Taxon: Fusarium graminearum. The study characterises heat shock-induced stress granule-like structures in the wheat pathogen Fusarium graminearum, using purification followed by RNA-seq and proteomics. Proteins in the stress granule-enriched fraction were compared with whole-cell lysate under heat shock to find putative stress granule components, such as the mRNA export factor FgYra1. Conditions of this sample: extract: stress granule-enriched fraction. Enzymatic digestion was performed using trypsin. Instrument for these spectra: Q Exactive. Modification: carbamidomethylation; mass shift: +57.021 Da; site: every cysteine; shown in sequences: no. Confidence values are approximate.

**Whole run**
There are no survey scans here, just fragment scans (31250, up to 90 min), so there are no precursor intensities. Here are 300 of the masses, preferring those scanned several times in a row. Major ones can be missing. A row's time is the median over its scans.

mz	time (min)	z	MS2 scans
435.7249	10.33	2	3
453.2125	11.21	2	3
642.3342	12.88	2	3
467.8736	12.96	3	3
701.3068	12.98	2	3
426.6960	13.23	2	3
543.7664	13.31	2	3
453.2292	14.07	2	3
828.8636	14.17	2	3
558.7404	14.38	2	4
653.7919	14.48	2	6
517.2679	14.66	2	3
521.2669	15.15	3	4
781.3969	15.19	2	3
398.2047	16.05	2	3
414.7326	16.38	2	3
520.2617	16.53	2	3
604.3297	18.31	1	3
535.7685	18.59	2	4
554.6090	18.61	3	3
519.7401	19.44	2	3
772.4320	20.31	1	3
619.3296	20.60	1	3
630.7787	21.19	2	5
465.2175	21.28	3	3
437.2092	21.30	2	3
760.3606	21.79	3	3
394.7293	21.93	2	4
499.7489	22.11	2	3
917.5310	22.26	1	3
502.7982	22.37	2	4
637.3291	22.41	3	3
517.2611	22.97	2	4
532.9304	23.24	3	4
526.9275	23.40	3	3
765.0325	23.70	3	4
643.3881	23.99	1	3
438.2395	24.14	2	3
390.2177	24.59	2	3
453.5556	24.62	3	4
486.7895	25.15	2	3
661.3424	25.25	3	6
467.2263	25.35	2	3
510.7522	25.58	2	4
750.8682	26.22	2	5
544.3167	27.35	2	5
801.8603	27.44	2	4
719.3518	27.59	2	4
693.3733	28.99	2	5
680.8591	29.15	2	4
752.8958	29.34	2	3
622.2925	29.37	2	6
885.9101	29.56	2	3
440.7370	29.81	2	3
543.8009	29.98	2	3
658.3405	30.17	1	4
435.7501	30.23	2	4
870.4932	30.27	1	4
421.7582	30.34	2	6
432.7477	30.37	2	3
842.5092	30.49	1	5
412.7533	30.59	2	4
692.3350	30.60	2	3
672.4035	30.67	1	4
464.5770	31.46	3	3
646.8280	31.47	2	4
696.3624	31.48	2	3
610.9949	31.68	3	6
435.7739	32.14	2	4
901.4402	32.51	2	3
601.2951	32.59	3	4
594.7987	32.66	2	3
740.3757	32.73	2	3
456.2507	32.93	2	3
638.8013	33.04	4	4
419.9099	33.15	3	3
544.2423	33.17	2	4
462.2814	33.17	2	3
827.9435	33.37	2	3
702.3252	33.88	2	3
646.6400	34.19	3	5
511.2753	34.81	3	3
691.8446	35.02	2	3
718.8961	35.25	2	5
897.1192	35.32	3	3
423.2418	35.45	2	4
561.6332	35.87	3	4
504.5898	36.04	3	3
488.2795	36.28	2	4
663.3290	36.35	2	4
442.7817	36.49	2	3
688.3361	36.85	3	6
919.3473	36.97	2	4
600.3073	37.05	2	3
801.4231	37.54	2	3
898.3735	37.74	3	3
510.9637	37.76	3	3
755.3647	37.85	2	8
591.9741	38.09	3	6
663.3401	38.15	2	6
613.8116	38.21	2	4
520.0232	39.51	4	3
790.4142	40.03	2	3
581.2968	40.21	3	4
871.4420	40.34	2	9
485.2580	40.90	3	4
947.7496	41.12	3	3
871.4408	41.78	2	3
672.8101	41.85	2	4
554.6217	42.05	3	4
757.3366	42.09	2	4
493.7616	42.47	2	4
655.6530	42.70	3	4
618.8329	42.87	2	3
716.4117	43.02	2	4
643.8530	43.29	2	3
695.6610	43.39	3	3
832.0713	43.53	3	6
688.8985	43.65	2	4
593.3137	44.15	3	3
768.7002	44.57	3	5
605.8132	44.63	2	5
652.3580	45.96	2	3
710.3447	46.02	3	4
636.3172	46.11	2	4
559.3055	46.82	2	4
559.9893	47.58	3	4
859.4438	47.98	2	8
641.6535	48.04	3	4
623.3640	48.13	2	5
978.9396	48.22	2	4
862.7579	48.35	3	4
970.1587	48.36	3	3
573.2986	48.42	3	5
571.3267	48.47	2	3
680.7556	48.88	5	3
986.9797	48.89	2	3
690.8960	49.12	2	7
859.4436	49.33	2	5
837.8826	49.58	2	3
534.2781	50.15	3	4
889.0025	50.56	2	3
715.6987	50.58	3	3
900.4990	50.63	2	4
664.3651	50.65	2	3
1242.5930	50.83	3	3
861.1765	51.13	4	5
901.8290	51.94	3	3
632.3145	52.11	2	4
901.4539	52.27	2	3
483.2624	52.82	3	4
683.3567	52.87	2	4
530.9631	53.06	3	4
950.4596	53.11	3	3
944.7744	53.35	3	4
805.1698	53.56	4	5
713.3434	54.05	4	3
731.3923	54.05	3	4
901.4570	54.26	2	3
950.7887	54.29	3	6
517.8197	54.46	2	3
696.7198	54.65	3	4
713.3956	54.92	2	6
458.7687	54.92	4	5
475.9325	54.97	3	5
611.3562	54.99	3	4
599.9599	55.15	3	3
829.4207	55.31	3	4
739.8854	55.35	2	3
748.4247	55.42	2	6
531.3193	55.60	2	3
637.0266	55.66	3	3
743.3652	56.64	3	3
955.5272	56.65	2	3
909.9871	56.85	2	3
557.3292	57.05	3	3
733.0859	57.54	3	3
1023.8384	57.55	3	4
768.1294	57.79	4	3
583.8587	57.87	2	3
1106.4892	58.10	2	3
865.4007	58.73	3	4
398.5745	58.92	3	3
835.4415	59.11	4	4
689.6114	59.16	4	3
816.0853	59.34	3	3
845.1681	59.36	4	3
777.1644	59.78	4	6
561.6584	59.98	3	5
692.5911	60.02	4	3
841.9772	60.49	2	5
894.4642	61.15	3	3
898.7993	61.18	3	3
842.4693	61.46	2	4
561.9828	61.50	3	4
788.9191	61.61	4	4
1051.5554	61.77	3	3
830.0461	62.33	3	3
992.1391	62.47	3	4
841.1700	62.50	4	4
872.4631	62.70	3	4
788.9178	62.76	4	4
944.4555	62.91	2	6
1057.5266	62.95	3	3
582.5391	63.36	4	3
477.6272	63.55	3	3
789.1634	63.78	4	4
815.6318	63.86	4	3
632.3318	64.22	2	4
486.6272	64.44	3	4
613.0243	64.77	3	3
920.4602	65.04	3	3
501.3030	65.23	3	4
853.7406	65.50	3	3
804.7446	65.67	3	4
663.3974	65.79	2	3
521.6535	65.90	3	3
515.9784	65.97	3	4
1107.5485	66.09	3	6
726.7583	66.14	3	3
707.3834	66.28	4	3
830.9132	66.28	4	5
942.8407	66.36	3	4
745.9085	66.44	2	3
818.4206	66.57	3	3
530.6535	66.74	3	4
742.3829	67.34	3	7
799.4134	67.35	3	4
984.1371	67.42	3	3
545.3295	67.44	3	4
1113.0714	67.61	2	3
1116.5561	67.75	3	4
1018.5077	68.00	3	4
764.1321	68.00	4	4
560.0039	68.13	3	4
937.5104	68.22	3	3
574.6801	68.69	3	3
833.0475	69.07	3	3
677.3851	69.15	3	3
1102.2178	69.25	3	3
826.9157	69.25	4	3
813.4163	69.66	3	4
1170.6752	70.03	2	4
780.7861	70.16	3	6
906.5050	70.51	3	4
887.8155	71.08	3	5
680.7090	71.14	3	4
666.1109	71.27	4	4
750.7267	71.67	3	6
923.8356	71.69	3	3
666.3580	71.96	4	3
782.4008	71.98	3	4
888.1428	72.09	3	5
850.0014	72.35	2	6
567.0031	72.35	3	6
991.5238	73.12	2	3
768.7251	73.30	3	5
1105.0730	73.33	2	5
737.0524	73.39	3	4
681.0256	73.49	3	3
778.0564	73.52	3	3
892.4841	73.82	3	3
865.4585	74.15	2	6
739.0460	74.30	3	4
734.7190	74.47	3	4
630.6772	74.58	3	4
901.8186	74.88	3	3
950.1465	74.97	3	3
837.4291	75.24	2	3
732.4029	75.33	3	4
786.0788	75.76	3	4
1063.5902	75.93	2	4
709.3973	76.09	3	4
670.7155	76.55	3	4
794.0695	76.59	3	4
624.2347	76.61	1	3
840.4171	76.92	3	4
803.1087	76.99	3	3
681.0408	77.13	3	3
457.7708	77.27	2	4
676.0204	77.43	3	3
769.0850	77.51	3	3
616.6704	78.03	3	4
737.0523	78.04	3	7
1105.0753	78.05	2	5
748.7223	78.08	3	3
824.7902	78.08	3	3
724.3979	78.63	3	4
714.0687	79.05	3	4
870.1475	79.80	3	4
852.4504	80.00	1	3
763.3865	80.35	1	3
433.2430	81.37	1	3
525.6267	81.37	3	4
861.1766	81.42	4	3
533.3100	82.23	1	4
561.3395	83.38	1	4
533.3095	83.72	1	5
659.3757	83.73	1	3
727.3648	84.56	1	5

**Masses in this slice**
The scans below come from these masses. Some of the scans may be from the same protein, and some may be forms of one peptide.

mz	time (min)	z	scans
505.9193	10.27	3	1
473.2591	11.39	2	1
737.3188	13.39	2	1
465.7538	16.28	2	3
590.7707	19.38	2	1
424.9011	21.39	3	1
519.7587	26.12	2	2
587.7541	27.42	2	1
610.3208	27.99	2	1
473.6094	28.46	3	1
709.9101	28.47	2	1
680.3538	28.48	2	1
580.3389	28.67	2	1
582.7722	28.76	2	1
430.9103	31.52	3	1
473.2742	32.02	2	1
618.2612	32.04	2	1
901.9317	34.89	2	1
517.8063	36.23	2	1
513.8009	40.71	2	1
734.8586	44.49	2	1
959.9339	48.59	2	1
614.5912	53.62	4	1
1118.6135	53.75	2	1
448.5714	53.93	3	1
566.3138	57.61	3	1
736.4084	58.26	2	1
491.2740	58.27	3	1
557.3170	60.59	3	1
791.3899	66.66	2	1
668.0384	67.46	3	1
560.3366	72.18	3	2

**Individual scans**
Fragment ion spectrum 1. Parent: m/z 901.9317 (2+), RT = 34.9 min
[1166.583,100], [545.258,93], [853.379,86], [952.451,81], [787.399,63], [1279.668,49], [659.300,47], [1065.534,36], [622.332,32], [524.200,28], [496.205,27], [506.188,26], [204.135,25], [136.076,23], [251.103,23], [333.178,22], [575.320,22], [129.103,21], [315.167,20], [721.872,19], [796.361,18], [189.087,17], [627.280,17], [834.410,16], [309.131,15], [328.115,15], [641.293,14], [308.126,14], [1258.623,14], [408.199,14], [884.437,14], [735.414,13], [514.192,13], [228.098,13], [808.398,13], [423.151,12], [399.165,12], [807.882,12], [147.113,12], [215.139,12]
Peak assignments:
ion	m/z
y1	147.113
b8	952.451
b9	1065.534
y1-H2O	129.103
a2	215.139
imm(Y)	136.076
Suggested sequence: EIYKGMETLEDAFEK - about even, 60%
From: 5-Methylcytosine G/T mismatch-specific DNA glycosylase (FUG_LOCUS251724, A0A2H3HBT8, Gibberella zeae), if the peptide is right

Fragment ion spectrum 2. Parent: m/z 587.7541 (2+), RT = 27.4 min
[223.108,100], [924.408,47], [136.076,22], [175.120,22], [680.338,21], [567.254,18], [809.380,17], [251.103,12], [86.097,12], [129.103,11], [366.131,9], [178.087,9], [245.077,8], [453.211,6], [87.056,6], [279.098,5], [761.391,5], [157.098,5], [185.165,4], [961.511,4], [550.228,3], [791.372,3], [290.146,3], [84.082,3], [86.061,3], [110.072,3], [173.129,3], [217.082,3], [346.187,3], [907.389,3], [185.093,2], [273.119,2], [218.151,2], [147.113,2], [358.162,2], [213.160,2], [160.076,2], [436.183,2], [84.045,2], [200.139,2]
Peak assignments:
ion	m/z
y1	175.120
y2	290.146
y3	453.211
y4	567.254
y5	680.338
y6	809.380
y7	924.408
b2	251.103
b3	366.131
y2-NH3	273.119
y3-NH3	436.183
y4-NH3	550.228
y6-H2O	791.372
y7-NH3	907.389
a2	223.108
internal DE-CO	217.082
internal DE	245.077
internal YD	279.098
internal DEL	358.162
imm(E-H2O)	84.045
imm(L/I)	86.097
imm(N)	87.056
imm(Y)	136.076
Suggested sequence: SYDELNYDR - almost certain, 99%
From: Chromosome 3, complete genome (FGRAMPH1_01T20813, A0A1C3YKS1, Gibberella zeae)

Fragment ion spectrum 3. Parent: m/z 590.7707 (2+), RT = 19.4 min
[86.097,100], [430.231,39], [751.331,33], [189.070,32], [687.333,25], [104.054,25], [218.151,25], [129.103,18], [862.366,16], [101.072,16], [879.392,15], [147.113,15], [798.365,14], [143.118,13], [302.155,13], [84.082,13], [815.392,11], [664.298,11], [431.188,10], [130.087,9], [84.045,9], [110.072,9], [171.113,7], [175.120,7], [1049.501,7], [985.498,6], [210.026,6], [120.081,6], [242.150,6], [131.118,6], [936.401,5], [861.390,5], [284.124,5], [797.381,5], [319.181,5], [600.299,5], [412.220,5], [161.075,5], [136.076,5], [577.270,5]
Peak assignments:
ion	m/z
y1	147.113
y2	218.151
y4	430.231
y5	577.270
y6	664.298
y7	751.331
y8	879.392
y10	1049.501
b2	189.070
b3	302.155
y1-H2O	129.103
y1-NH3	130.087
y4-H2O	412.220
y6-CH4SO	600.299
y7-CH4SO	687.333
y8-CH4SO	815.392
y8-NH3	862.366
y10-CH4SO	985.498
a2	161.075
internal GI-CO	143.118
internal GI	171.113
internal IQ	242.150
internal PDA	284.124
imm(Q-NH3)	84.045
imm(K-NH3)	84.082
imm(L/I)	86.097
imm(Q)	101.072
imm(M)	104.054
Suggested sequence: MGIQSSM[Oxidation]PDAK - almost certain, 99%
From: Chromosome 3, complete genome (FGRAMPH1_01T20813, A0A1C3YKS1, Gibberella zeae)

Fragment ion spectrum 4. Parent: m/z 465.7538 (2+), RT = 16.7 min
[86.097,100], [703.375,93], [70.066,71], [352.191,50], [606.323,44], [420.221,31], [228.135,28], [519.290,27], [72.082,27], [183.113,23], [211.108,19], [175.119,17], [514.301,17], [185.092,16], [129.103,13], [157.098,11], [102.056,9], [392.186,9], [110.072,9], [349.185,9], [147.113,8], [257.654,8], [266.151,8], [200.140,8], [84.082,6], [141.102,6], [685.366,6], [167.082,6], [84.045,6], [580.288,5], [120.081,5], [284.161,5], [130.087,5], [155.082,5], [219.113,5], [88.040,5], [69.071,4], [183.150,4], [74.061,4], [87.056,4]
Peak assignments:
ion	m/z
y1	175.119
y3	349.185
y4	420.221
y5	519.290
y6	606.323
y7	703.375
y7++	352.191
b2	228.135
y7-H2O	685.366
b2-NH3	211.108
a2	200.140
internal PS-CO	157.098
internal PS-H2O	167.082
internal PS	185.092
internal PSV-H2O	266.151
internal PSV	284.161
imm(P)	70.066
imm(V)	72.082
imm(L/I)	86.097
imm(N)	87.056
Suggested sequence: INPSVASSR - almost certain, 99%
From: KOW domain-containing protein (FUG_LOCUS474734, A0A4E9EJD1, Gibberella zeae)

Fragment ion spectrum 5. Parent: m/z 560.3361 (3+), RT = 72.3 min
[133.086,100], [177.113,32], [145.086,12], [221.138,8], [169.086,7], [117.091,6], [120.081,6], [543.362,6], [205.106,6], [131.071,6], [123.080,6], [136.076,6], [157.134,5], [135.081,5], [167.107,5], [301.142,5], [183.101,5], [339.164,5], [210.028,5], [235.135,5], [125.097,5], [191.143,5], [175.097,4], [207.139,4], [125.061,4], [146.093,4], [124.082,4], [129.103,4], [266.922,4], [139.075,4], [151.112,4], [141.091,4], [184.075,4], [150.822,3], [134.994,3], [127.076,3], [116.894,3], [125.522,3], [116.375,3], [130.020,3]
Peak assignments: nothing assigned
Suggested sequence: not identified

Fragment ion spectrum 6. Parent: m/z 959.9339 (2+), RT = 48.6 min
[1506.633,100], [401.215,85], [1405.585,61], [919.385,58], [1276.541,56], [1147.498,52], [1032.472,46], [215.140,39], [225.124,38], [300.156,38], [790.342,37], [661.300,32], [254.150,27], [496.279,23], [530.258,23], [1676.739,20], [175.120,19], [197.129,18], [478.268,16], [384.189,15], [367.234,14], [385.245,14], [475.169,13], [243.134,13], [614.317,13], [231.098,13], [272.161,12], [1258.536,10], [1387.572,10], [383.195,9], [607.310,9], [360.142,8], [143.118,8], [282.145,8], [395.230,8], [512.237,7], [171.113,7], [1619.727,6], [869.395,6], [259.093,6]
Peak assignments:
ion	m/z
y1	175.120
y3	401.215
y4	530.258
y5	661.300
y6	790.342
y7	919.385
y8	1032.472
y9	1147.498
y10	1276.541
y11	1405.585
y12	1506.633
y13	1619.727
y14	1676.739
b2	243.134
b3	300.156
y3-NH3	384.189
y10-H2O	1258.536
y11-H2O	1387.572
b2-H2O	225.124
b3-H2O	282.145
b4-H2O	395.230
b5-H2O	496.279
b8-H2O	869.395
a2	215.140
a3	272.161
internal LG-CO	143.118
internal LG	171.113
internal TE	231.098
internal EE	259.093
internal TEE	360.142
internal LGLT	385.245
internal TEED	475.169
Suggested sequence: ELGLTEEDIEEMEPER - almost certain, 99%
From: Ribosome biogenesis protein RLP24 (FUG_LOCUS103927, A0A2H3G515, Gibberella zeae)

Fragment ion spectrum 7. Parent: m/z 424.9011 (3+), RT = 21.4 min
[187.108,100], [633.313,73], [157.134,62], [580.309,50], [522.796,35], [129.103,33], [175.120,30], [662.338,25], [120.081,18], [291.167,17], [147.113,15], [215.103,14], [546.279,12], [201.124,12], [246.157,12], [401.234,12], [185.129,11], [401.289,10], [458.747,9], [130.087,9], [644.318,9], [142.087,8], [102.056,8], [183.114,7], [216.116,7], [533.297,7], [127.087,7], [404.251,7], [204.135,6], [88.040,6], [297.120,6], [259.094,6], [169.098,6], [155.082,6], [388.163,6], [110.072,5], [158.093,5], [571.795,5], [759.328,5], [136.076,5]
Peak assignments:
ion	m/z
y1	175.120
y3	401.289
y6++	401.234
y7++	458.747
y8++	522.796
y9++	580.309
y1-NH3	158.093
y9-NH3++	571.795
a2	201.124
imm(D)	88.040
imm(E)	102.056
Suggested sequence: LDKDREDILR - almost certain, 99%
From: KOW domain-containing protein (FUG_LOCUS474734, A0A4E9EJD1, Gibberella zeae)

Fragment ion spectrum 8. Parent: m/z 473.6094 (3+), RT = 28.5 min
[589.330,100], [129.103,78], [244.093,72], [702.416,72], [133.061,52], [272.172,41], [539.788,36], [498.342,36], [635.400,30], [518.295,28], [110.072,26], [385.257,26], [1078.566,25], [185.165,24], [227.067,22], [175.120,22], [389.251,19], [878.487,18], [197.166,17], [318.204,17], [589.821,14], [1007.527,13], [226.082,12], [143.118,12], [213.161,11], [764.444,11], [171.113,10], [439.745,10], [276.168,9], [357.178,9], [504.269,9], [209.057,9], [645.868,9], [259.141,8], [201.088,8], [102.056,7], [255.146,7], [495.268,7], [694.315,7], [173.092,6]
Peak assignments:
ion	m/z
y1	175.120
y2	272.172
y3	385.257
y4	498.342
y5	635.400
y5++	318.204
y6	764.444
y7	878.487
y7++	439.745
y8	1007.527
y8++	504.269
y9	1078.566
y9++	539.788
y11++	645.868
y2-NH3	255.146
y8-H2O++	495.268
internal VA-CO	143.118
internal VA	171.113
internal AE-CO	173.092
internal LV-CO	185.165
internal AE	201.088
internal LV	213.161
internal EN-H2O	226.082
internal EN	244.093
imm(E)	102.056
imm(H)	110.072
Suggested sequence: KLVAENEHLLPR - almost certain, 99%
From: Ribosome biogenesis protein RLP24 (FUG_LOCUS103927, A0A2H3G515, Gibberella zeae)

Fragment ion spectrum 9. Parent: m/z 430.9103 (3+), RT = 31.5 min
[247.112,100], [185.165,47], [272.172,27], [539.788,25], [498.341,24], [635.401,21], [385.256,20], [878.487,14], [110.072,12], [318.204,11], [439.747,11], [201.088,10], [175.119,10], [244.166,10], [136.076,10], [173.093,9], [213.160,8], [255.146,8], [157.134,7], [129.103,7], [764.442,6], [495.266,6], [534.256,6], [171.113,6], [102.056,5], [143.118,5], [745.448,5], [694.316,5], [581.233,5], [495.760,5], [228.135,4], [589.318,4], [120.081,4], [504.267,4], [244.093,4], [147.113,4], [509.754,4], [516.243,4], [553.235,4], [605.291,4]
Against scan 8, the neutral mass is about 128.10 Da lighter. Recurring here: that scan's y4, y5, y5++, y6, y7, y7++, y8++ and y9++.
Peak assignments:
ion	m/z
y1	175.119
y2	272.172
y3	385.256
y4	498.341
y5	635.401
y5++	318.204
y6	764.442
y7	878.487
y7++	439.747
y8++	504.267
y9++	539.788
y10++	589.318
b2	213.160
y2-NH3	255.146
y8-H2O++	495.266
y8-NH3++	495.760
a2	185.165
internal VA-CO	143.118
internal VA	171.113
internal AE-CO	173.093
internal AE	201.088
internal EN	244.093
imm(E)	102.056
imm(H)	110.072
Suggested sequence: LVAENEHLLPR - almost certain, 99%
From: Ribosome biogenesis protein RLP24 (FUG_LOCUS103927, A0A2H3G515, Gibberella zeae)

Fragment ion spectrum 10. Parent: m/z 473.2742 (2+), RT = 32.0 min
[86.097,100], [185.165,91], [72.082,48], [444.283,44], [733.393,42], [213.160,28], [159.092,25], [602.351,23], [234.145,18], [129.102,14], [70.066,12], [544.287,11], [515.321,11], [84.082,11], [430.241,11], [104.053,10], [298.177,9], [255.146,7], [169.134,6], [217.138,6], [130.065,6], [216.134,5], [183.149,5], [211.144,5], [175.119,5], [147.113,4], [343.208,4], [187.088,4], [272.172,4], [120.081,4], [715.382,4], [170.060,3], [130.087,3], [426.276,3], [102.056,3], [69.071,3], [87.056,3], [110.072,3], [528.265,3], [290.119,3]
Peak assignments:
ion	m/z
y1	147.113
y2	234.145
y4	444.283
y5	515.321
y6	602.351
y7	733.393
b2	213.160
y1-H2O	129.102
y1-NH3	130.087
y2-H2O	216.134
y4-H2O	426.276
y7-H2O	715.382
a2	185.165
internal PL-CO	183.149
internal PL	211.144
internal MSA	290.119
internal PLS	298.177
imm(P)	70.066
imm(V)	72.082
imm(K-NH3)	84.082
imm(L/I)	86.097
imm(M)	104.053
Suggested sequence: VIMSAPLSK - almost certain, 99%
From: KOW domain-containing protein (FUG_LOCUS474734, A0A4E9EJD1, Gibberella zeae)

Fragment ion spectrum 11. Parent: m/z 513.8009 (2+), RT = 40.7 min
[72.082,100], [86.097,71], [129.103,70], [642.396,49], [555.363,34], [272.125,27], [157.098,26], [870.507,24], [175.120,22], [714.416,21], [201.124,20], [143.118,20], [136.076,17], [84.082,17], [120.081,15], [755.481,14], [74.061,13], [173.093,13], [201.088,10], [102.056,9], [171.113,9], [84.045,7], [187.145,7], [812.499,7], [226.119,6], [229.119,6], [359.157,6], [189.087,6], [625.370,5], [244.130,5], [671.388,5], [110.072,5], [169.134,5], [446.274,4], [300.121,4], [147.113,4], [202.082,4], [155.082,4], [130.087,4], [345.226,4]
Peak assignments:
ion	m/z
y1	175.120
y5	555.363
y6	642.396
y7	755.481
y8	870.507
b2	157.098
b3	272.125
y6-NH3	625.370
a2	129.103
a3	244.130
internal VA-CO	143.118
internal VA	171.113
internal IS	201.124
internal DI	229.119
imm(V)	72.082
imm(L/I)	86.097
Suggested sequence: GVDISPVALR - almost certain, 99%
From: peptide chain release factor N(5)-glutamine methyltransferase (FUG_LOCUS477272, A0A4U9EUP8, Gibberella zeae)

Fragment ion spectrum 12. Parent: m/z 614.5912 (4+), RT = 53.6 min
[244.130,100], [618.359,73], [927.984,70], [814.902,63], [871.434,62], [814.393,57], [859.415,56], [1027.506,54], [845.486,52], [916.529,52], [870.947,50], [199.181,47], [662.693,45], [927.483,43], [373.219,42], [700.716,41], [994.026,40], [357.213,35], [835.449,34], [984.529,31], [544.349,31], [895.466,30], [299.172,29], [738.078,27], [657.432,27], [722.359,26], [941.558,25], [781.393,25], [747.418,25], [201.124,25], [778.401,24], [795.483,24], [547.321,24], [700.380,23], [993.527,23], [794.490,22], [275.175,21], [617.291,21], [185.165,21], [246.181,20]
Peak assignments:
ion	m/z
y2	246.181
y5	544.349
y6	657.432
y7	794.490
y8	941.558
y17++	993.527
y17+++	662.693
y18+++	700.380
y19+++	738.078
b3	244.130
b4	357.213
y17-H2O++	984.529
internal LAN	299.172
y18+++ 13C	700.716
y17++ 13C	994.026
Suggested sequence: SGVLIPRPETEAYTFHLANLVK - highly likely, 90%
From: peptide chain release factor N(5)-glutamine methyltransferase (FUG_LOCUS477272, A0A4U9EUP8, Gibberella zeae)

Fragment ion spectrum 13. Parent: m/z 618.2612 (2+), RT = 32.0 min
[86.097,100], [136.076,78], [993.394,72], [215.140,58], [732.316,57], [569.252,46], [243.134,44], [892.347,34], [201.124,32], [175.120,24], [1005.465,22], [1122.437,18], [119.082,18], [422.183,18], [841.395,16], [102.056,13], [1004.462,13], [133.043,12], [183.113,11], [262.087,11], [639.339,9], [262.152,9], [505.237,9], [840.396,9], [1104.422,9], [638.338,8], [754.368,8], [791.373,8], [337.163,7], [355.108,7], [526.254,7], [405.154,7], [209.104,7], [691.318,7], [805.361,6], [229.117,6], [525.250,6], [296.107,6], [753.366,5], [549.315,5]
Peak assignments:
ion	m/z
y1	175.120
y2	262.152
y3	422.183
y4	569.252
y5	732.316
y6	892.347
y7	993.394
y8	1122.437
b2	243.134
y3-NH3	405.154
y8-H2O	1104.422
a2	215.140
internal TC	262.087
imm(L/I)	86.097
imm(E)	102.056
imm(C(cam))	133.043
imm(Y)	136.076
Suggested sequence: IETCYFCSR - almost certain, 99%
From: Ribosome biogenesis protein RLP24 (FUG_LOCUS103927, A0A2H3G515, Gibberella zeae)

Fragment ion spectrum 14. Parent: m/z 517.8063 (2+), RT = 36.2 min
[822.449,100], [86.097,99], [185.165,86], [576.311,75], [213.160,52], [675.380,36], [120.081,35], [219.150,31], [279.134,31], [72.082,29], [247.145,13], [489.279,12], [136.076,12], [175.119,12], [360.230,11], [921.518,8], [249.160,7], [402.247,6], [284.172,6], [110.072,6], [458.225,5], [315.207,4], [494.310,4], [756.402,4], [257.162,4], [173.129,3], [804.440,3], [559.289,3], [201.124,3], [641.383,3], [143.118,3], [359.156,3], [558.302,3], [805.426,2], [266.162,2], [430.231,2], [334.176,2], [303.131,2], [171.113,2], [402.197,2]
Peak assignments:
ion	m/z
y1	175.119
y4	402.247
y5	489.279
y6	576.311
y7	675.380
y8	822.449
y9	921.518
b2	213.160
b3	360.230
y2-NH3	257.162
y6-H2O	558.302
y6-NH3	559.289
y8-H2O	804.440
y8-NH3	805.426
a2	185.165
internal AV-CO	143.118
internal AV	171.113
internal VF-CO	219.150
internal VF	247.145
internal SSGA	303.131
internal FVS	334.176
imm(V)	72.082
imm(L/I)	86.097
imm(F)	120.081
Suggested sequence: IVFVSSGAVR - highly likely, 90%
From: Chromosome 3, complete genome (FGRAMPH1_01T20813, A0A1C3YKS1, Gibberella zeae)

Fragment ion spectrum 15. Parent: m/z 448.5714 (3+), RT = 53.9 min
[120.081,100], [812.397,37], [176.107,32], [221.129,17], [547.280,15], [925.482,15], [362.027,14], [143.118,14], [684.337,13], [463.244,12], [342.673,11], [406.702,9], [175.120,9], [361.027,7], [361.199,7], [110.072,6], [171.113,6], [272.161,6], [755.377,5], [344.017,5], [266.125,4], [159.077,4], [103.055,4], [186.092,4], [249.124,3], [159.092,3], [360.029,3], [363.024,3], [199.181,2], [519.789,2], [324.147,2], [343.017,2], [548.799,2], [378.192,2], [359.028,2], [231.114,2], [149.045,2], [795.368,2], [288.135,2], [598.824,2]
Peak assignments:
ion	m/z
y1	175.120
y2	361.199
y3	547.280
y4	684.337
y4++	342.673
y5	755.377
y5++	378.192
y6	812.397
y6++	406.702
y7	925.482
y7++	463.244
y8++	519.789
y10++	598.824
b2	249.124
y6-NH3	795.368
b2-H2O	231.114
b3-H2O	288.135
a2	221.129
internal GL-CO	143.118
internal TG	159.077
internal GL	171.113
internal GAH	266.125
internal TGL	272.161
internal HW	324.147
imm(H)	110.072
imm(F)	120.081
imm(W)	159.092
Suggested sequence: FTGLLGAHWWR - almost certain, 99%
From: Chromosome 3, complete genome (FGRAMPH1_01T20813, A0A1C3YKS1, Gibberella zeae)

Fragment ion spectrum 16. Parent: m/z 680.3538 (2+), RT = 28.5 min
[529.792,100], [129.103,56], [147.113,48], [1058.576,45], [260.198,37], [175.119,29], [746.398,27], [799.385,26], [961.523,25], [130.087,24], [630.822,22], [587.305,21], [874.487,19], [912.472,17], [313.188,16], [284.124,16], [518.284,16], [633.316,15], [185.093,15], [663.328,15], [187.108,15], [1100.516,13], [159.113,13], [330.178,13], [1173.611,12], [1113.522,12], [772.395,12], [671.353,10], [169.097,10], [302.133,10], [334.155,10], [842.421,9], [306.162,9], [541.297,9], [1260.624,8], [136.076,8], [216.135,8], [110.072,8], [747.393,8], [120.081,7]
Peak assignments:
ion	m/z
y1	147.113
y2	260.198
y4	518.284
y5	633.316
y6	746.398
y7	874.487
y8	961.523
y9	1058.576
y9++	529.792
y10	1173.611
y10++	587.305
y11++	630.822
b2	187.108
b3	302.133
b8	842.421
b10	1100.516
y1-H2O	129.103
y1-NH3	130.087
b2-H2O	169.097
b3-H2O	284.124
a2	159.113
precursor-H2O++	671.353
internal PS	185.093
internal SK	216.135
internal PSK	313.188
internal PSKLD	541.297
Suggested sequence: VSDPSKLDEELK - almost certain, 99%
From: Chromosome 3, complete genome (FGRAMPH1_01T20813, A0A1C3YKS1, Gibberella zeae)

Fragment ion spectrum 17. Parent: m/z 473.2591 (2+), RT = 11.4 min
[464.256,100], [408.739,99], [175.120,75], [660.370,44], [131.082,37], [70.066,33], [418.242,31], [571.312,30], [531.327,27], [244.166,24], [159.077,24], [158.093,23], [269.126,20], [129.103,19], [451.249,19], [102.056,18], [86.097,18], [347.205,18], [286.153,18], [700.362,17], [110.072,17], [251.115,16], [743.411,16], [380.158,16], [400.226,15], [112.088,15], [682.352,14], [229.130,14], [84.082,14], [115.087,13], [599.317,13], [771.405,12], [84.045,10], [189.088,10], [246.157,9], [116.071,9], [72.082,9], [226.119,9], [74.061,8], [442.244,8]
Peak assignments:
ion	m/z
y1	175.120
y2	246.157
y3	347.205
y4	418.242
y5	531.327
y6	660.370
y7++	408.739
b2	286.153
b5	599.317
b6	700.362
b7	771.405
y1-NH3	158.093
y2-NH3	229.130
b2-NH3	269.126
b6-H2O	682.352
a1	102.056
a7	743.411
precursor-H2O++	464.256
imm(T)	74.061
imm(E-H2O)	84.045
imm(L/I)	86.097
imm(R-NH3)	112.088
Suggested sequence: ERELATAR - almost certain, 99%
From: Ribosome biogenesis protein RLP24 (FUG_LOCUS103927, A0A2H3G515, Gibberella zeae)

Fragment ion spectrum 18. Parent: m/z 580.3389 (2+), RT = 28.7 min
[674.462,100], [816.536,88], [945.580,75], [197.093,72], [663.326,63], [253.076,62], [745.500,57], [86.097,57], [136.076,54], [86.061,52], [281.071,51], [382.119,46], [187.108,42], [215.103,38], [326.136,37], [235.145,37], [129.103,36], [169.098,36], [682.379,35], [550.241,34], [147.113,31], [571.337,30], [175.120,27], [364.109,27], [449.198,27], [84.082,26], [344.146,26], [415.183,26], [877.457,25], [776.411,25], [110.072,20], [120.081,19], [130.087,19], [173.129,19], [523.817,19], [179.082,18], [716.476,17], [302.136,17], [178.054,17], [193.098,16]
Peak assignments: nothing assigned
Suggested sequence: no peptide assigned

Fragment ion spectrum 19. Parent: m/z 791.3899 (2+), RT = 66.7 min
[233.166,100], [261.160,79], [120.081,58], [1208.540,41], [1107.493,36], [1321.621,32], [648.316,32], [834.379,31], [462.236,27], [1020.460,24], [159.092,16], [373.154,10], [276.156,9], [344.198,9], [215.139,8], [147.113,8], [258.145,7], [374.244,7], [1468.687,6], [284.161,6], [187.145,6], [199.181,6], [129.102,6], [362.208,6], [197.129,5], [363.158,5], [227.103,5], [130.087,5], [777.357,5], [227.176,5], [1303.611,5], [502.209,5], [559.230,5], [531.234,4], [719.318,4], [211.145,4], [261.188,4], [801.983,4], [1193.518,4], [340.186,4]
Peak assignments:
ion	m/z
y1	147.113
y2	276.156
y3	462.236
y4	648.316
y5	777.357
y6	834.379
y7	1020.460
y8	1107.493
y9	1208.540
y10	1321.621
y11	1468.687
b2	261.160
b3	374.244
y1-H2O	129.102
y1-NH3	130.087
y2-H2O	258.145
y10-H2O	1303.611
a2	233.166
internal LT-CO	187.145
internal LT-H2O	197.129
internal LT	215.139
internal FLT-H2O	344.198
internal FLT	362.208
internal WGE	373.154
internal EWW	502.209
internal WGEW	559.230
imm(F)	120.081
imm(W)	159.092
Suggested sequence: IFLTSWGEWWEK - almost certain, 99%
From: Chromosome 3, complete genome (FGRAMPH1_01T20813, A0A1C3YKS1, Gibberella zeae)

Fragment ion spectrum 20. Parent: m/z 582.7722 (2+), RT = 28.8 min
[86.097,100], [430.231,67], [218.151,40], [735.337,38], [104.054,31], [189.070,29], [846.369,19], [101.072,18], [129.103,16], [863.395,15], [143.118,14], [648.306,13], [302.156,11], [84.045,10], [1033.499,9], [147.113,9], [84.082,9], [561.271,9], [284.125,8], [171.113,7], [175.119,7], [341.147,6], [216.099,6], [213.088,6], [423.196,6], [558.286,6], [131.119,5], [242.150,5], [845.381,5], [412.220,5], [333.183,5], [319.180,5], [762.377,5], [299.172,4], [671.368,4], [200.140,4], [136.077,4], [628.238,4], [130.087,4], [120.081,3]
Against scan 3, this peptide measures about 16.00 Da lighter. Shared peaks include scan 3's b2, b3, y1, y2 and y4. Shifted by that mass: that scan's y5 to 561.271, y6 to 648.306, y7 to 735.337, y8 to 863.395, y10 to 1033.499.
Peak assignments:
ion	m/z
y1	147.113
y2	218.151
y4	430.231
y5	561.271
y6	648.306
y7	735.337
y8	863.395
y10	1033.499
b2	189.070
b3	302.156
y1-H2O	129.103
y1-NH3	130.087
y2-H2O	200.140
y4-H2O	412.220
y8-H2O	845.381
y8-NH3	846.369
y8-H2O++	423.196
internal GI-CO	143.118
internal GI	171.113
internal PD	213.088
internal QS	216.099
internal IQ	242.150
internal PDA	284.125
internal GIQ	299.172
imm(Q-NH3)	84.045
imm(K-NH3)	84.082
imm(L/I)	86.097
imm(Q)	101.072
imm(M)	104.054
Suggested sequence: MGIQSSMPDAK - almost certain, 99%
From: Chromosome 3, complete genome (FGRAMPH1_01T20813, A0A1C3YKS1, Gibberella zeae)

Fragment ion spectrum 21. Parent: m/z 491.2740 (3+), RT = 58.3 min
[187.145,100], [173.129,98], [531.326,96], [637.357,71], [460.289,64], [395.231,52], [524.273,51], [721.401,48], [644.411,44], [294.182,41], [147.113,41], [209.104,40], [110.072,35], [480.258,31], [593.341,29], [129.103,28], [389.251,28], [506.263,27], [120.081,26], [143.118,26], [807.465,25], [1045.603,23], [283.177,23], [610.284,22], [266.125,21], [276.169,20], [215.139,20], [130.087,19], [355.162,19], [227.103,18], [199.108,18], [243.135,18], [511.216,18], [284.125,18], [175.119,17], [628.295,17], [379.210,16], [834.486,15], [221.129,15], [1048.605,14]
Peak assignments:
ion	m/z
y1	175.119
y2	276.169
y3	389.251
y4	460.289
y5	531.326
y6	644.411
y11	1045.603
a2	173.129
internal PEG	284.125
internal PEGA	355.162
Suggested sequence: SIPEGASSVLAALTR - almost certain, 99%
From: Chromosome 3, complete genome (FGRAMPH1_01T20813, A0A1C3YKS1, Gibberella zeae)
Another precursor seems to contribute: TIAHGLAGLLETFK, charge 3, m/z 490.95; its peaks: y1 147.113, b2 215.139, y2 294.182, y3 395.231, b5 480.258, y4 524.273, b6 593.341, y5 637.357, b8 721.401, y7 807.465, b9 834.486, y10 1048.605

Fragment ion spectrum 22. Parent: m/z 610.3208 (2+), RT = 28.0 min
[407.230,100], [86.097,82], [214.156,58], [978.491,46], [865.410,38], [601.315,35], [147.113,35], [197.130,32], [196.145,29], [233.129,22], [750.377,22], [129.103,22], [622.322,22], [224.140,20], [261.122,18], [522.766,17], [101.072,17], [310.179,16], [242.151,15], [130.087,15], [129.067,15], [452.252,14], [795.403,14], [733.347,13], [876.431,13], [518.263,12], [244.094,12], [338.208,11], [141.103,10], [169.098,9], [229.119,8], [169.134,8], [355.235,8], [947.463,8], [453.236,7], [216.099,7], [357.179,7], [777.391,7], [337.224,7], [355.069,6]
Peak assignments:
ion	m/z
y1	147.113
y2	310.179
y3	407.230
y5	622.322
y6	750.377
y7	865.410
y8	978.491
b2	242.151
b3	355.235
y1-H2O	129.103
y1-NH3	130.087
y4-NH3	518.263
y6-NH3	733.347
b2-H2O	224.140
b3-H2O	337.224
b3-NH3	338.208
b4-H2O	452.252
b4-NH3	453.236
b7-H2O	795.403
a1	101.072
a2	214.156
precursor-H2O++	601.315
internal QS	216.099
internal LD	229.119
internal PY-CO	233.129
internal DQ	244.094
internal PY	261.122
internal LDQ	357.179
imm(L/I)	86.097
Suggested sequence: QLLDQSQPYK - almost certain, 99%
From: Chromosome 3, complete genome (FGRAMPH1_01T20813, A0A1C3YKS1, Gibberella zeae)

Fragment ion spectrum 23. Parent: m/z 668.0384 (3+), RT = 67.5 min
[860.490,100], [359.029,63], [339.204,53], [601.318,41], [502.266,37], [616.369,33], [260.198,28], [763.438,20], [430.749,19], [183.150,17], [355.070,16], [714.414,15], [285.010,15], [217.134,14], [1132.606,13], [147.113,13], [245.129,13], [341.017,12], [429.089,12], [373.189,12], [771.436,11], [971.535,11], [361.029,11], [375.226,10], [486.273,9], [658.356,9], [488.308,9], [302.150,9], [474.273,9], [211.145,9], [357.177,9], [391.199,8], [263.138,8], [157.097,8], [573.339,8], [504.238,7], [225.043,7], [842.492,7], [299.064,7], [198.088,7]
Peak assignments:
ion	m/z
y1	147.113
y2	260.198
y3	375.226
y4	488.308
y6	616.369
y7	763.438
y8	860.490
y8++	430.749
y11	1132.606
b2	157.097
b6	658.356
internal PFG	302.150
internal PLQ	339.204
internal GALD	357.177
internal QPF	373.189
internal QYV	391.199
internal PFGAL	486.273
internal PLQY	502.266
Suggested sequence: GVPLQYVLGSQPFGALDIK - almost certain, 99%
From: peptide chain release factor N(5)-glutamine methyltransferase (FUG_LOCUS477272, A0A4U9EUP8, Gibberella zeae)

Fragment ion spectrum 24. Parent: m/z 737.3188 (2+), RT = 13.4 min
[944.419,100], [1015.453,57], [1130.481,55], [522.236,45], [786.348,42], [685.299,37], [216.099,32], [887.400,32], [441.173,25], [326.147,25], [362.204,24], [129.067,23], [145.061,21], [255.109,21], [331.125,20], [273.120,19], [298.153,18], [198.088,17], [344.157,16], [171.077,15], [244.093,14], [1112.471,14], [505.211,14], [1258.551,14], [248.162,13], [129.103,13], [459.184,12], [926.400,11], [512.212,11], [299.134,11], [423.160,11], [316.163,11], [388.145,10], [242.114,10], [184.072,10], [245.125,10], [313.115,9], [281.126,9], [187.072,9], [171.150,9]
Peak assignments:
ion	m/z
y2	248.162
y3	362.204
y4	522.236
y5	685.299
y6	786.348
y7	887.400
y8	944.419
y9	1015.453
y10	1130.481
y12	1258.551
b2	129.067
b3	216.099
b4	273.120
b5	344.157
b6	459.184
y1-H2O	129.103
y4-NH3	505.211
y8-H2O	926.400
y10-H2O	1112.471
b3-H2O	198.088
b4-H2O	255.109
b5-H2O	326.147
b6-H2O	441.173
b7-H2O	512.212
a4	245.125
a5	316.163
internal GS	145.061
internal AD	187.072
internal GAD	244.093
internal SGAD	331.125
Suggested sequence: AGSGADAGTTYCNTK - almost certain, 99%
From: Chromosome 3, complete genome (FGRAMPH1_01T20813, A0A1C3YKS1, Gibberella zeae)

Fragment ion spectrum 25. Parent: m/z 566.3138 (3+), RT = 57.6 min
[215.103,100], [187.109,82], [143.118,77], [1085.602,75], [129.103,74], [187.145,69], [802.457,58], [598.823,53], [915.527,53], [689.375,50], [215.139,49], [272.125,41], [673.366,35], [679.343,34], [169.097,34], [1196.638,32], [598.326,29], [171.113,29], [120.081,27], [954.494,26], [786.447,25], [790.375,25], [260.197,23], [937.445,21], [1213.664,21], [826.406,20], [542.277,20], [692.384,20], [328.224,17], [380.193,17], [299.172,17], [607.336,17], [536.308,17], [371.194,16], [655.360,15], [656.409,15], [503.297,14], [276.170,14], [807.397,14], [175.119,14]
Peak assignments:
ion	m/z
y2	260.197
y4	536.308
y5	673.366
y6	786.447
y9	1085.602
y10	1213.664
y10++	607.336
y12++	692.384
b2	215.103
b4	371.194
y5-H2O	655.360
y10-NH3	1196.638
y10-H2O++	598.326
y10-NH3++	598.823
a2	187.109
internal GI-CO	143.118
internal GI	171.113
internal DVG	272.125
internal GIQ	299.172
internal ELH	380.193
internal HEFK	542.277
imm(F)	120.081
Suggested sequence: VDVGIQGLELHEFKL - almost certain, 99%
From: SMP-30/Gluconolactonase/LRE-like region domain-containing protein (FUG_LOCUS103842, A0A2H3FN00, Gibberella zeae)
Another precursor seems to contribute: TLIIWNLTR, charge 2, m/z 565.34; its peaks: y1 175.119, b2 215.139, y2 276.170, b3 328.224, y4 503.297, y5 689.375, y6 802.457

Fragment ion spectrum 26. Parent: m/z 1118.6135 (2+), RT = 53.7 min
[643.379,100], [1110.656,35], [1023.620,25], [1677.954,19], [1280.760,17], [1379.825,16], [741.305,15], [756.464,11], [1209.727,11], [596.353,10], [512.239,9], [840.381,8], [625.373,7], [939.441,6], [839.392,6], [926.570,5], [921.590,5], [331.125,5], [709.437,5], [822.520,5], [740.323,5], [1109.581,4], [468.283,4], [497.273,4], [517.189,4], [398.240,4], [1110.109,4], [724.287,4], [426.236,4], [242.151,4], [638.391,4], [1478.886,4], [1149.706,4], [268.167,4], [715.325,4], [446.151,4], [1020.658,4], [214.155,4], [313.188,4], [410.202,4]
Peak assignments:
ion	m/z
y7	643.379
y8	756.464
y10	926.570
y11	1023.620
y12	1110.656
y13	1209.727
y14	1280.760
y15	1379.825
y16	1478.886
b2	242.151
b3	313.188
y7-H2O	625.373
b4-H2O	410.202
b5-NH3	512.239
b7-H2O	740.323
b7-NH3	741.305
b8-H2O	839.392
b8-NH3	840.381
b9-NH3	939.441
a2	214.155
precursor-NH3++	1110.109
internal PGL	268.167
internal DTN	331.125
internal PGTGL	426.236
internal DTND	446.151
internal PGTGLA	497.273
Suggested sequence: QLADTNDVVAVSPGLIPGTGLAK - almost certain, 99%
From: Chromosome 3, complete genome (FGRAMPH1_01T20813, A0A1C3YKS1, Gibberella zeae)

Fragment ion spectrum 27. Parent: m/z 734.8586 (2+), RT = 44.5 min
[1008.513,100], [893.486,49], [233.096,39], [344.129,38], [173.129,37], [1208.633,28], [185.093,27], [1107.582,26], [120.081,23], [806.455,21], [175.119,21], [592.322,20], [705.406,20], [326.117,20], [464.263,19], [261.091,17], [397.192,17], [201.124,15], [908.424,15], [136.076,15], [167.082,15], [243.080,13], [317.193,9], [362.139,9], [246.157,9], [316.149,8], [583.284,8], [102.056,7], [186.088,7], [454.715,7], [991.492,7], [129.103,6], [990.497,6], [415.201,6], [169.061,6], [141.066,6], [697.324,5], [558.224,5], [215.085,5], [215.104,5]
Peak assignments:
ion	m/z
y1	175.119
y2	246.157
y3	317.193
y4	464.263
y5	592.322
y6	705.406
y7	806.455
y8	893.486
y9	1008.513
y10	1107.582
y11	1208.633
b2	261.091
b3	362.139
y9-H2O	990.497
y9-NH3	991.492
b2-H2O	243.080
b3-H2O	344.129
b5-H2O	558.224
a1	102.056
a2	233.096
internal TV-CO	173.129
internal TV	201.124
internal VD	215.104
internal TVD	316.149
imm(F)	120.081
Suggested sequence: EMTVDSTLQFAAR - almost certain, 99%
From: Ribosome biogenesis protein RLP24 (FUG_LOCUS103927, A0A2H3G515, Gibberella zeae)

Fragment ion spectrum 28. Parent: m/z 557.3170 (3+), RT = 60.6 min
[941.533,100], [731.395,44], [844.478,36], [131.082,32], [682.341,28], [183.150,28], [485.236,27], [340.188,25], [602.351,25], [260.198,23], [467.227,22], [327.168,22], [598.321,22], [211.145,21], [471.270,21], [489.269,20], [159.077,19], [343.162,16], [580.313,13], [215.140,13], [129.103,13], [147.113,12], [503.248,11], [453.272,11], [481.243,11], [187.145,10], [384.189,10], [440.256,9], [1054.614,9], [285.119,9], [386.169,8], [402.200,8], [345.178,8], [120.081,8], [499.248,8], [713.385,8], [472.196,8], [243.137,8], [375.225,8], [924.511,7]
Peak assignments:
ion	m/z
y1	147.113
y2	260.198
y3	375.225
y4	489.269
y5	602.351
y6	731.395
y7	844.478
y8	941.533
y8++	471.270
y9	1054.614
b2	159.077
b5	402.200
b6	503.248
y1-H2O	129.103
y6-H2O	713.385
y8-NH3	924.511
b4-H2O	285.119
b5-H2O	384.189
b6-H2O	485.236
b7-H2O	598.321
a2	131.082
internal LP-CO	183.150
internal TI-CO	187.145
internal LP	211.145
internal TI	215.140
internal LE	243.137
internal PLE	340.188
internal LND	343.162
internal SGVT	345.178
internal LPLE	453.272
internal PLELND	682.341
Suggested sequence: SASGVTILPLELNDLK - almost certain, 99%
From: Chromosome 3, complete genome (FGRAMPH1_01T20813, A0A1C3YKS1, Gibberella zeae)

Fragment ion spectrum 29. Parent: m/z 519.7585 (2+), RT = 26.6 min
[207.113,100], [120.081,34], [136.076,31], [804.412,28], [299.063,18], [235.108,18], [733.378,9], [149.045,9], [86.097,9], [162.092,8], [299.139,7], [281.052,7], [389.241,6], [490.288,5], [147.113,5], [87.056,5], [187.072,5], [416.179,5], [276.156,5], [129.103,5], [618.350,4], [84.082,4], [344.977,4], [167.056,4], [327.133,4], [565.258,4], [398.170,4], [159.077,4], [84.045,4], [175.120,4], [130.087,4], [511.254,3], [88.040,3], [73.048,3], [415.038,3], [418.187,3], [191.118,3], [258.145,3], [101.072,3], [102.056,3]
Peak assignments:
ion	m/z
y1	147.113
y2	276.156
y3	389.241
y4	490.288
y5	618.350
y6	733.378
y7	804.412
b2	235.108
y1-H2O	129.103
y1-NH3	130.087
y2-H2O	258.145
a2	207.113
internal AD-CO	159.077
internal AD	187.072
internal ADQT	416.179
imm(E-H2O)	84.045
imm(K-NH3)	84.082
imm(L/I)	86.097
imm(D)	88.040
imm(Q)	101.072
imm(E)	102.056
imm(F)	120.081
Suggested sequence: SFADQTLEK - almost certain, 99%
From: Chromosome 3, complete genome (FGRAMPH1_01T20813, A0A1C3YKS1, Gibberella zeae)

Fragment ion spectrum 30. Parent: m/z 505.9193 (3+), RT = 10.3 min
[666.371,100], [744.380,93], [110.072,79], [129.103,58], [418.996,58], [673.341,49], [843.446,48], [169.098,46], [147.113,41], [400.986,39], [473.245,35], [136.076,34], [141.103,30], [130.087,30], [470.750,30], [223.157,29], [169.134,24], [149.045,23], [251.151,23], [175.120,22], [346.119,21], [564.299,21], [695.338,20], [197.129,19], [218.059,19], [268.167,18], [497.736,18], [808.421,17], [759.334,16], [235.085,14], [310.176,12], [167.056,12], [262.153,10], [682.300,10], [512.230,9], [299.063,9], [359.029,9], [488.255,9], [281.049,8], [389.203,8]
Peak assignments: nothing assigned
Suggested sequence: unknown
Seems to contain ions of: APVAGQQNAR, charge 2, m/z 506.27; its peaks: b2 169.098, y1 175.120, b3 268.167, y4 488.255, y6 673.341, y7 744.380, y8 843.446

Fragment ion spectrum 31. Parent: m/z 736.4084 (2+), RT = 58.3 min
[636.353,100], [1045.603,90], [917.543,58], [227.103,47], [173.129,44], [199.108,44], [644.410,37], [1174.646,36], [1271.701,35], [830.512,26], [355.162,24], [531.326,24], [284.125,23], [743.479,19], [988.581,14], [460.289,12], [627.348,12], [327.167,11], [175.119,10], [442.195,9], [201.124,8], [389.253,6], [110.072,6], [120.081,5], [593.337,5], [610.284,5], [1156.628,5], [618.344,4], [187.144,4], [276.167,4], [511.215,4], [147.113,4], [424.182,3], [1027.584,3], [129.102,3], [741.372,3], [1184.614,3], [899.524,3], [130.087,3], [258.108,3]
The same neutral mass as scan 21, in a different charge state and at about the same time. Recurring here: scan 21's y1, y2, y3, y4, y5, y6 and y11.
Peak assignments:
ion	m/z
y1	175.119
y2	276.167
y3	389.253
y4	460.289
y5	531.326
y6	644.410
y7	743.479
y8	830.512
y9	917.543
y10	988.581
y11	1045.603
y12	1174.646
y13	1271.701
y13++	636.353
b2	201.124
y11-H2O	1027.584
y12-H2O	1156.628
y13-H2O++	627.348
a2	173.129
internal PE-CO	199.108
internal PE	227.103
internal EGA	258.108
internal PEG	284.125
internal PEGA	355.162
internal PEGAS	442.195
Suggested sequence: SIPEGASSVLAALTR - almost certain, 99%
From: Chromosome 3, complete genome (FGRAMPH1_01T20813, A0A1C3YKS1, Gibberella zeae)

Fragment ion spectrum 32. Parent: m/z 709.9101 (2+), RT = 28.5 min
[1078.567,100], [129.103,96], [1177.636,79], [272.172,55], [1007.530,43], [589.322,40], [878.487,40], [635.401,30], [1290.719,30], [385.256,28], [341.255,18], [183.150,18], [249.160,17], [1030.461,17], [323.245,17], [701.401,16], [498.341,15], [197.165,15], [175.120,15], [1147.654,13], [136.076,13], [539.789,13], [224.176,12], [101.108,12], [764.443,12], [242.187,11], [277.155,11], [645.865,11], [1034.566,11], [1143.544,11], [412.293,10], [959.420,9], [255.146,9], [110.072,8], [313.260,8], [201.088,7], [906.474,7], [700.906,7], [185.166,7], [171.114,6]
The same neutral mass as scan 8, in a different charge state and at about the same time. Shared peaks include that scan's y4, y5, y6, y7, y8, y9, y9++ and y11++.
Peak assignments:
ion	m/z
y1	175.120
y2	272.172
y3	385.256
y4	498.341
y5	635.401
y6	764.443
y7	878.487
y8	1007.530
y9	1078.567
y9++	539.789
y10	1177.636
y10++	589.322
y11	1290.719
y11++	645.865
b2	242.187
b3	341.255
b4	412.293
b9	1034.566
b10	1147.654
y2-NH3	255.146
b2-H2O	224.176
b3-H2O	323.245
a1	101.108
a3	313.260
precursor-H2O++	700.906
precursor-NH3++	701.401
internal VA	171.114
internal AE	201.088
imm(H)	110.072
Suggested sequence: KLVAENEHLLPR - almost certain, 99%
From: Ribosome biogenesis protein RLP24 (FUG_LOCUS103927, A0A2H3G515, Gibberella zeae)

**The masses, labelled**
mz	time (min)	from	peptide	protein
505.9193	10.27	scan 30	unassigned	-
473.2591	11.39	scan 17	ERELATAR	Ribosome biogenesis protein RLP24 (A0A2H3G515)
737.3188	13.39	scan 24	AGSGADAGTTYCNTK	Chromosome 3, complete genome (A0A1C3YKS1)
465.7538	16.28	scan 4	INPSVASSR	KOW domain-containing protein (A0A4E9EJD1)
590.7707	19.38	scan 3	MGIQSSM[Oxidation]PDAK	Chromosome 3, complete genome (A0A1C3YKS1)
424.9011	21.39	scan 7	LDKDREDILR	KOW domain-containing protein (A0A4E9EJD1)
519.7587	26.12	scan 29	SFADQTLEK	Chromosome 3, complete genome (A0A1C3YKS1)
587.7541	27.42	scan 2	SYDELNYDR	Chromosome 3, complete genome (A0A1C3YKS1)
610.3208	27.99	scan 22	QLLDQSQPYK	Chromosome 3, complete genome (A0A1C3YKS1)
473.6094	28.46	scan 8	KLVAENEHLLPR	Ribosome biogenesis protein RLP24 (A0A2H3G515)
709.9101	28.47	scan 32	KLVAENEHLLPR	Ribosome biogenesis protein RLP24 (A0A2H3G515)
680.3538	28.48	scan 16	VSDPSKLDEELK	Chromosome 3, complete genome (A0A1C3YKS1)
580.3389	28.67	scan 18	unassigned	-
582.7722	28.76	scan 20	MGIQSSMPDAK	Chromosome 3, complete genome (A0A1C3YKS1)
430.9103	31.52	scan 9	LVAENEHLLPR	Ribosome biogenesis protein RLP24 (A0A2H3G515)
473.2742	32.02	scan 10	VIMSAPLSK	KOW domain-containing protein (A0A4E9EJD1)
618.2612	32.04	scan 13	IETCYFCSR	Ribosome biogenesis protein RLP24 (A0A2H3G515)
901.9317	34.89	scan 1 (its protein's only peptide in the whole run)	EIYKGMETLEDAFEK (uncertain)	5-Methylcytosine G/T mismatch-specific DNA glycosylase (A0A2H3HBT8), if the peptide is right (rests on one peptide)
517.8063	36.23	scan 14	IVFVSSGAVR	Chromosome 3, complete genome (A0A1C3YKS1)
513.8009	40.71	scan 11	GVDISPVALR	peptide chain release factor N(5)-glutamine methyltransferase (A0A4U9EUP8)
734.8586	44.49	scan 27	EMTVDSTLQFAAR	Ribosome biogenesis protein RLP24 (A0A2H3G515)
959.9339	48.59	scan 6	ELGLTEEDIEEMEPER	Ribosome biogenesis protein RLP24 (A0A2H3G515)
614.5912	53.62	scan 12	SGVLIPRPETEAYTFHLANLVK	peptide chain release factor N(5)-glutamine methyltransferase (A0A4U9EUP8)
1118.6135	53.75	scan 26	QLADTNDVVAVSPGLIPGTGLAK	Chromosome 3, complete genome (A0A1C3YKS1)
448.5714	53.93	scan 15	FTGLLGAHWWR	Chromosome 3, complete genome (A0A1C3YKS1)
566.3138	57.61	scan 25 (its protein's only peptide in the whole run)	VDVGIQGLELHEFKL	SMP-30/Gluconolactonase/LRE-like region domain-containing protein (A0A2H3FN00) (rests on one peptide)
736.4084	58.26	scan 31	SIPEGASSVLAALTR	Chromosome 3, complete genome (A0A1C3YKS1)
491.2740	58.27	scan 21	SIPEGASSVLAALTR	Chromosome 3, complete genome (A0A1C3YKS1)
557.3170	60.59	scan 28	SASGVTILPLELNDLK	Chromosome 3, complete genome (A0A1C3YKS1)
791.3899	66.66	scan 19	IFLTSWGEWWEK	Chromosome 3, complete genome (A0A1C3YKS1)
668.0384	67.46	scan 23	GVPLQYVLGSQPFGALDIK	peptide chain release factor N(5)-glutamine methyltransferase (A0A4U9EUP8)
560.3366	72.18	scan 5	unassigned	-

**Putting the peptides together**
- Scans 2, 3, 14, 15, 16, 19, 20, 21, 22, 24, 26, 28, 29 and 31: 12 peptides of Chromosome 3, complete genome (FGRAMPH1_01T20813, A0A1C3YKS1, Gibberella zeae). These scans cover residues 24-33, 47-71, 75-83, 142-151, 153-190, 192-214, 216-241 and 251-262 of its 292 residues.
- Scans 4, 7 and 10: 3 peptides of KOW domain-containing protein (FUG_LOCUS474734, A0A4E9EJD1, Gibberella zeae). These scans cover residues 4-12, 29-37 and 111-120 of its 136 residues.
- Scans 6, 8, 9, 13, 17, 27 and 32: 6 peptides of Ribosome biogenesis protein RLP24 (FUG_LOCUS103927, A0A2H3G515, Gibberella zeae). These scans cover residues 3-11, 62-74, 117-136 and 147-162 of its 219 residues.
- Scans 11, 12 and 23: 3 peptides of peptide chain release factor N(5)-glutamine methyltransferase (FUG_LOCUS477272, A0A4U9EUP8, Gibberella zeae). These scans cover residues 65-83, 86-107 and 154-163 of its 354 residues.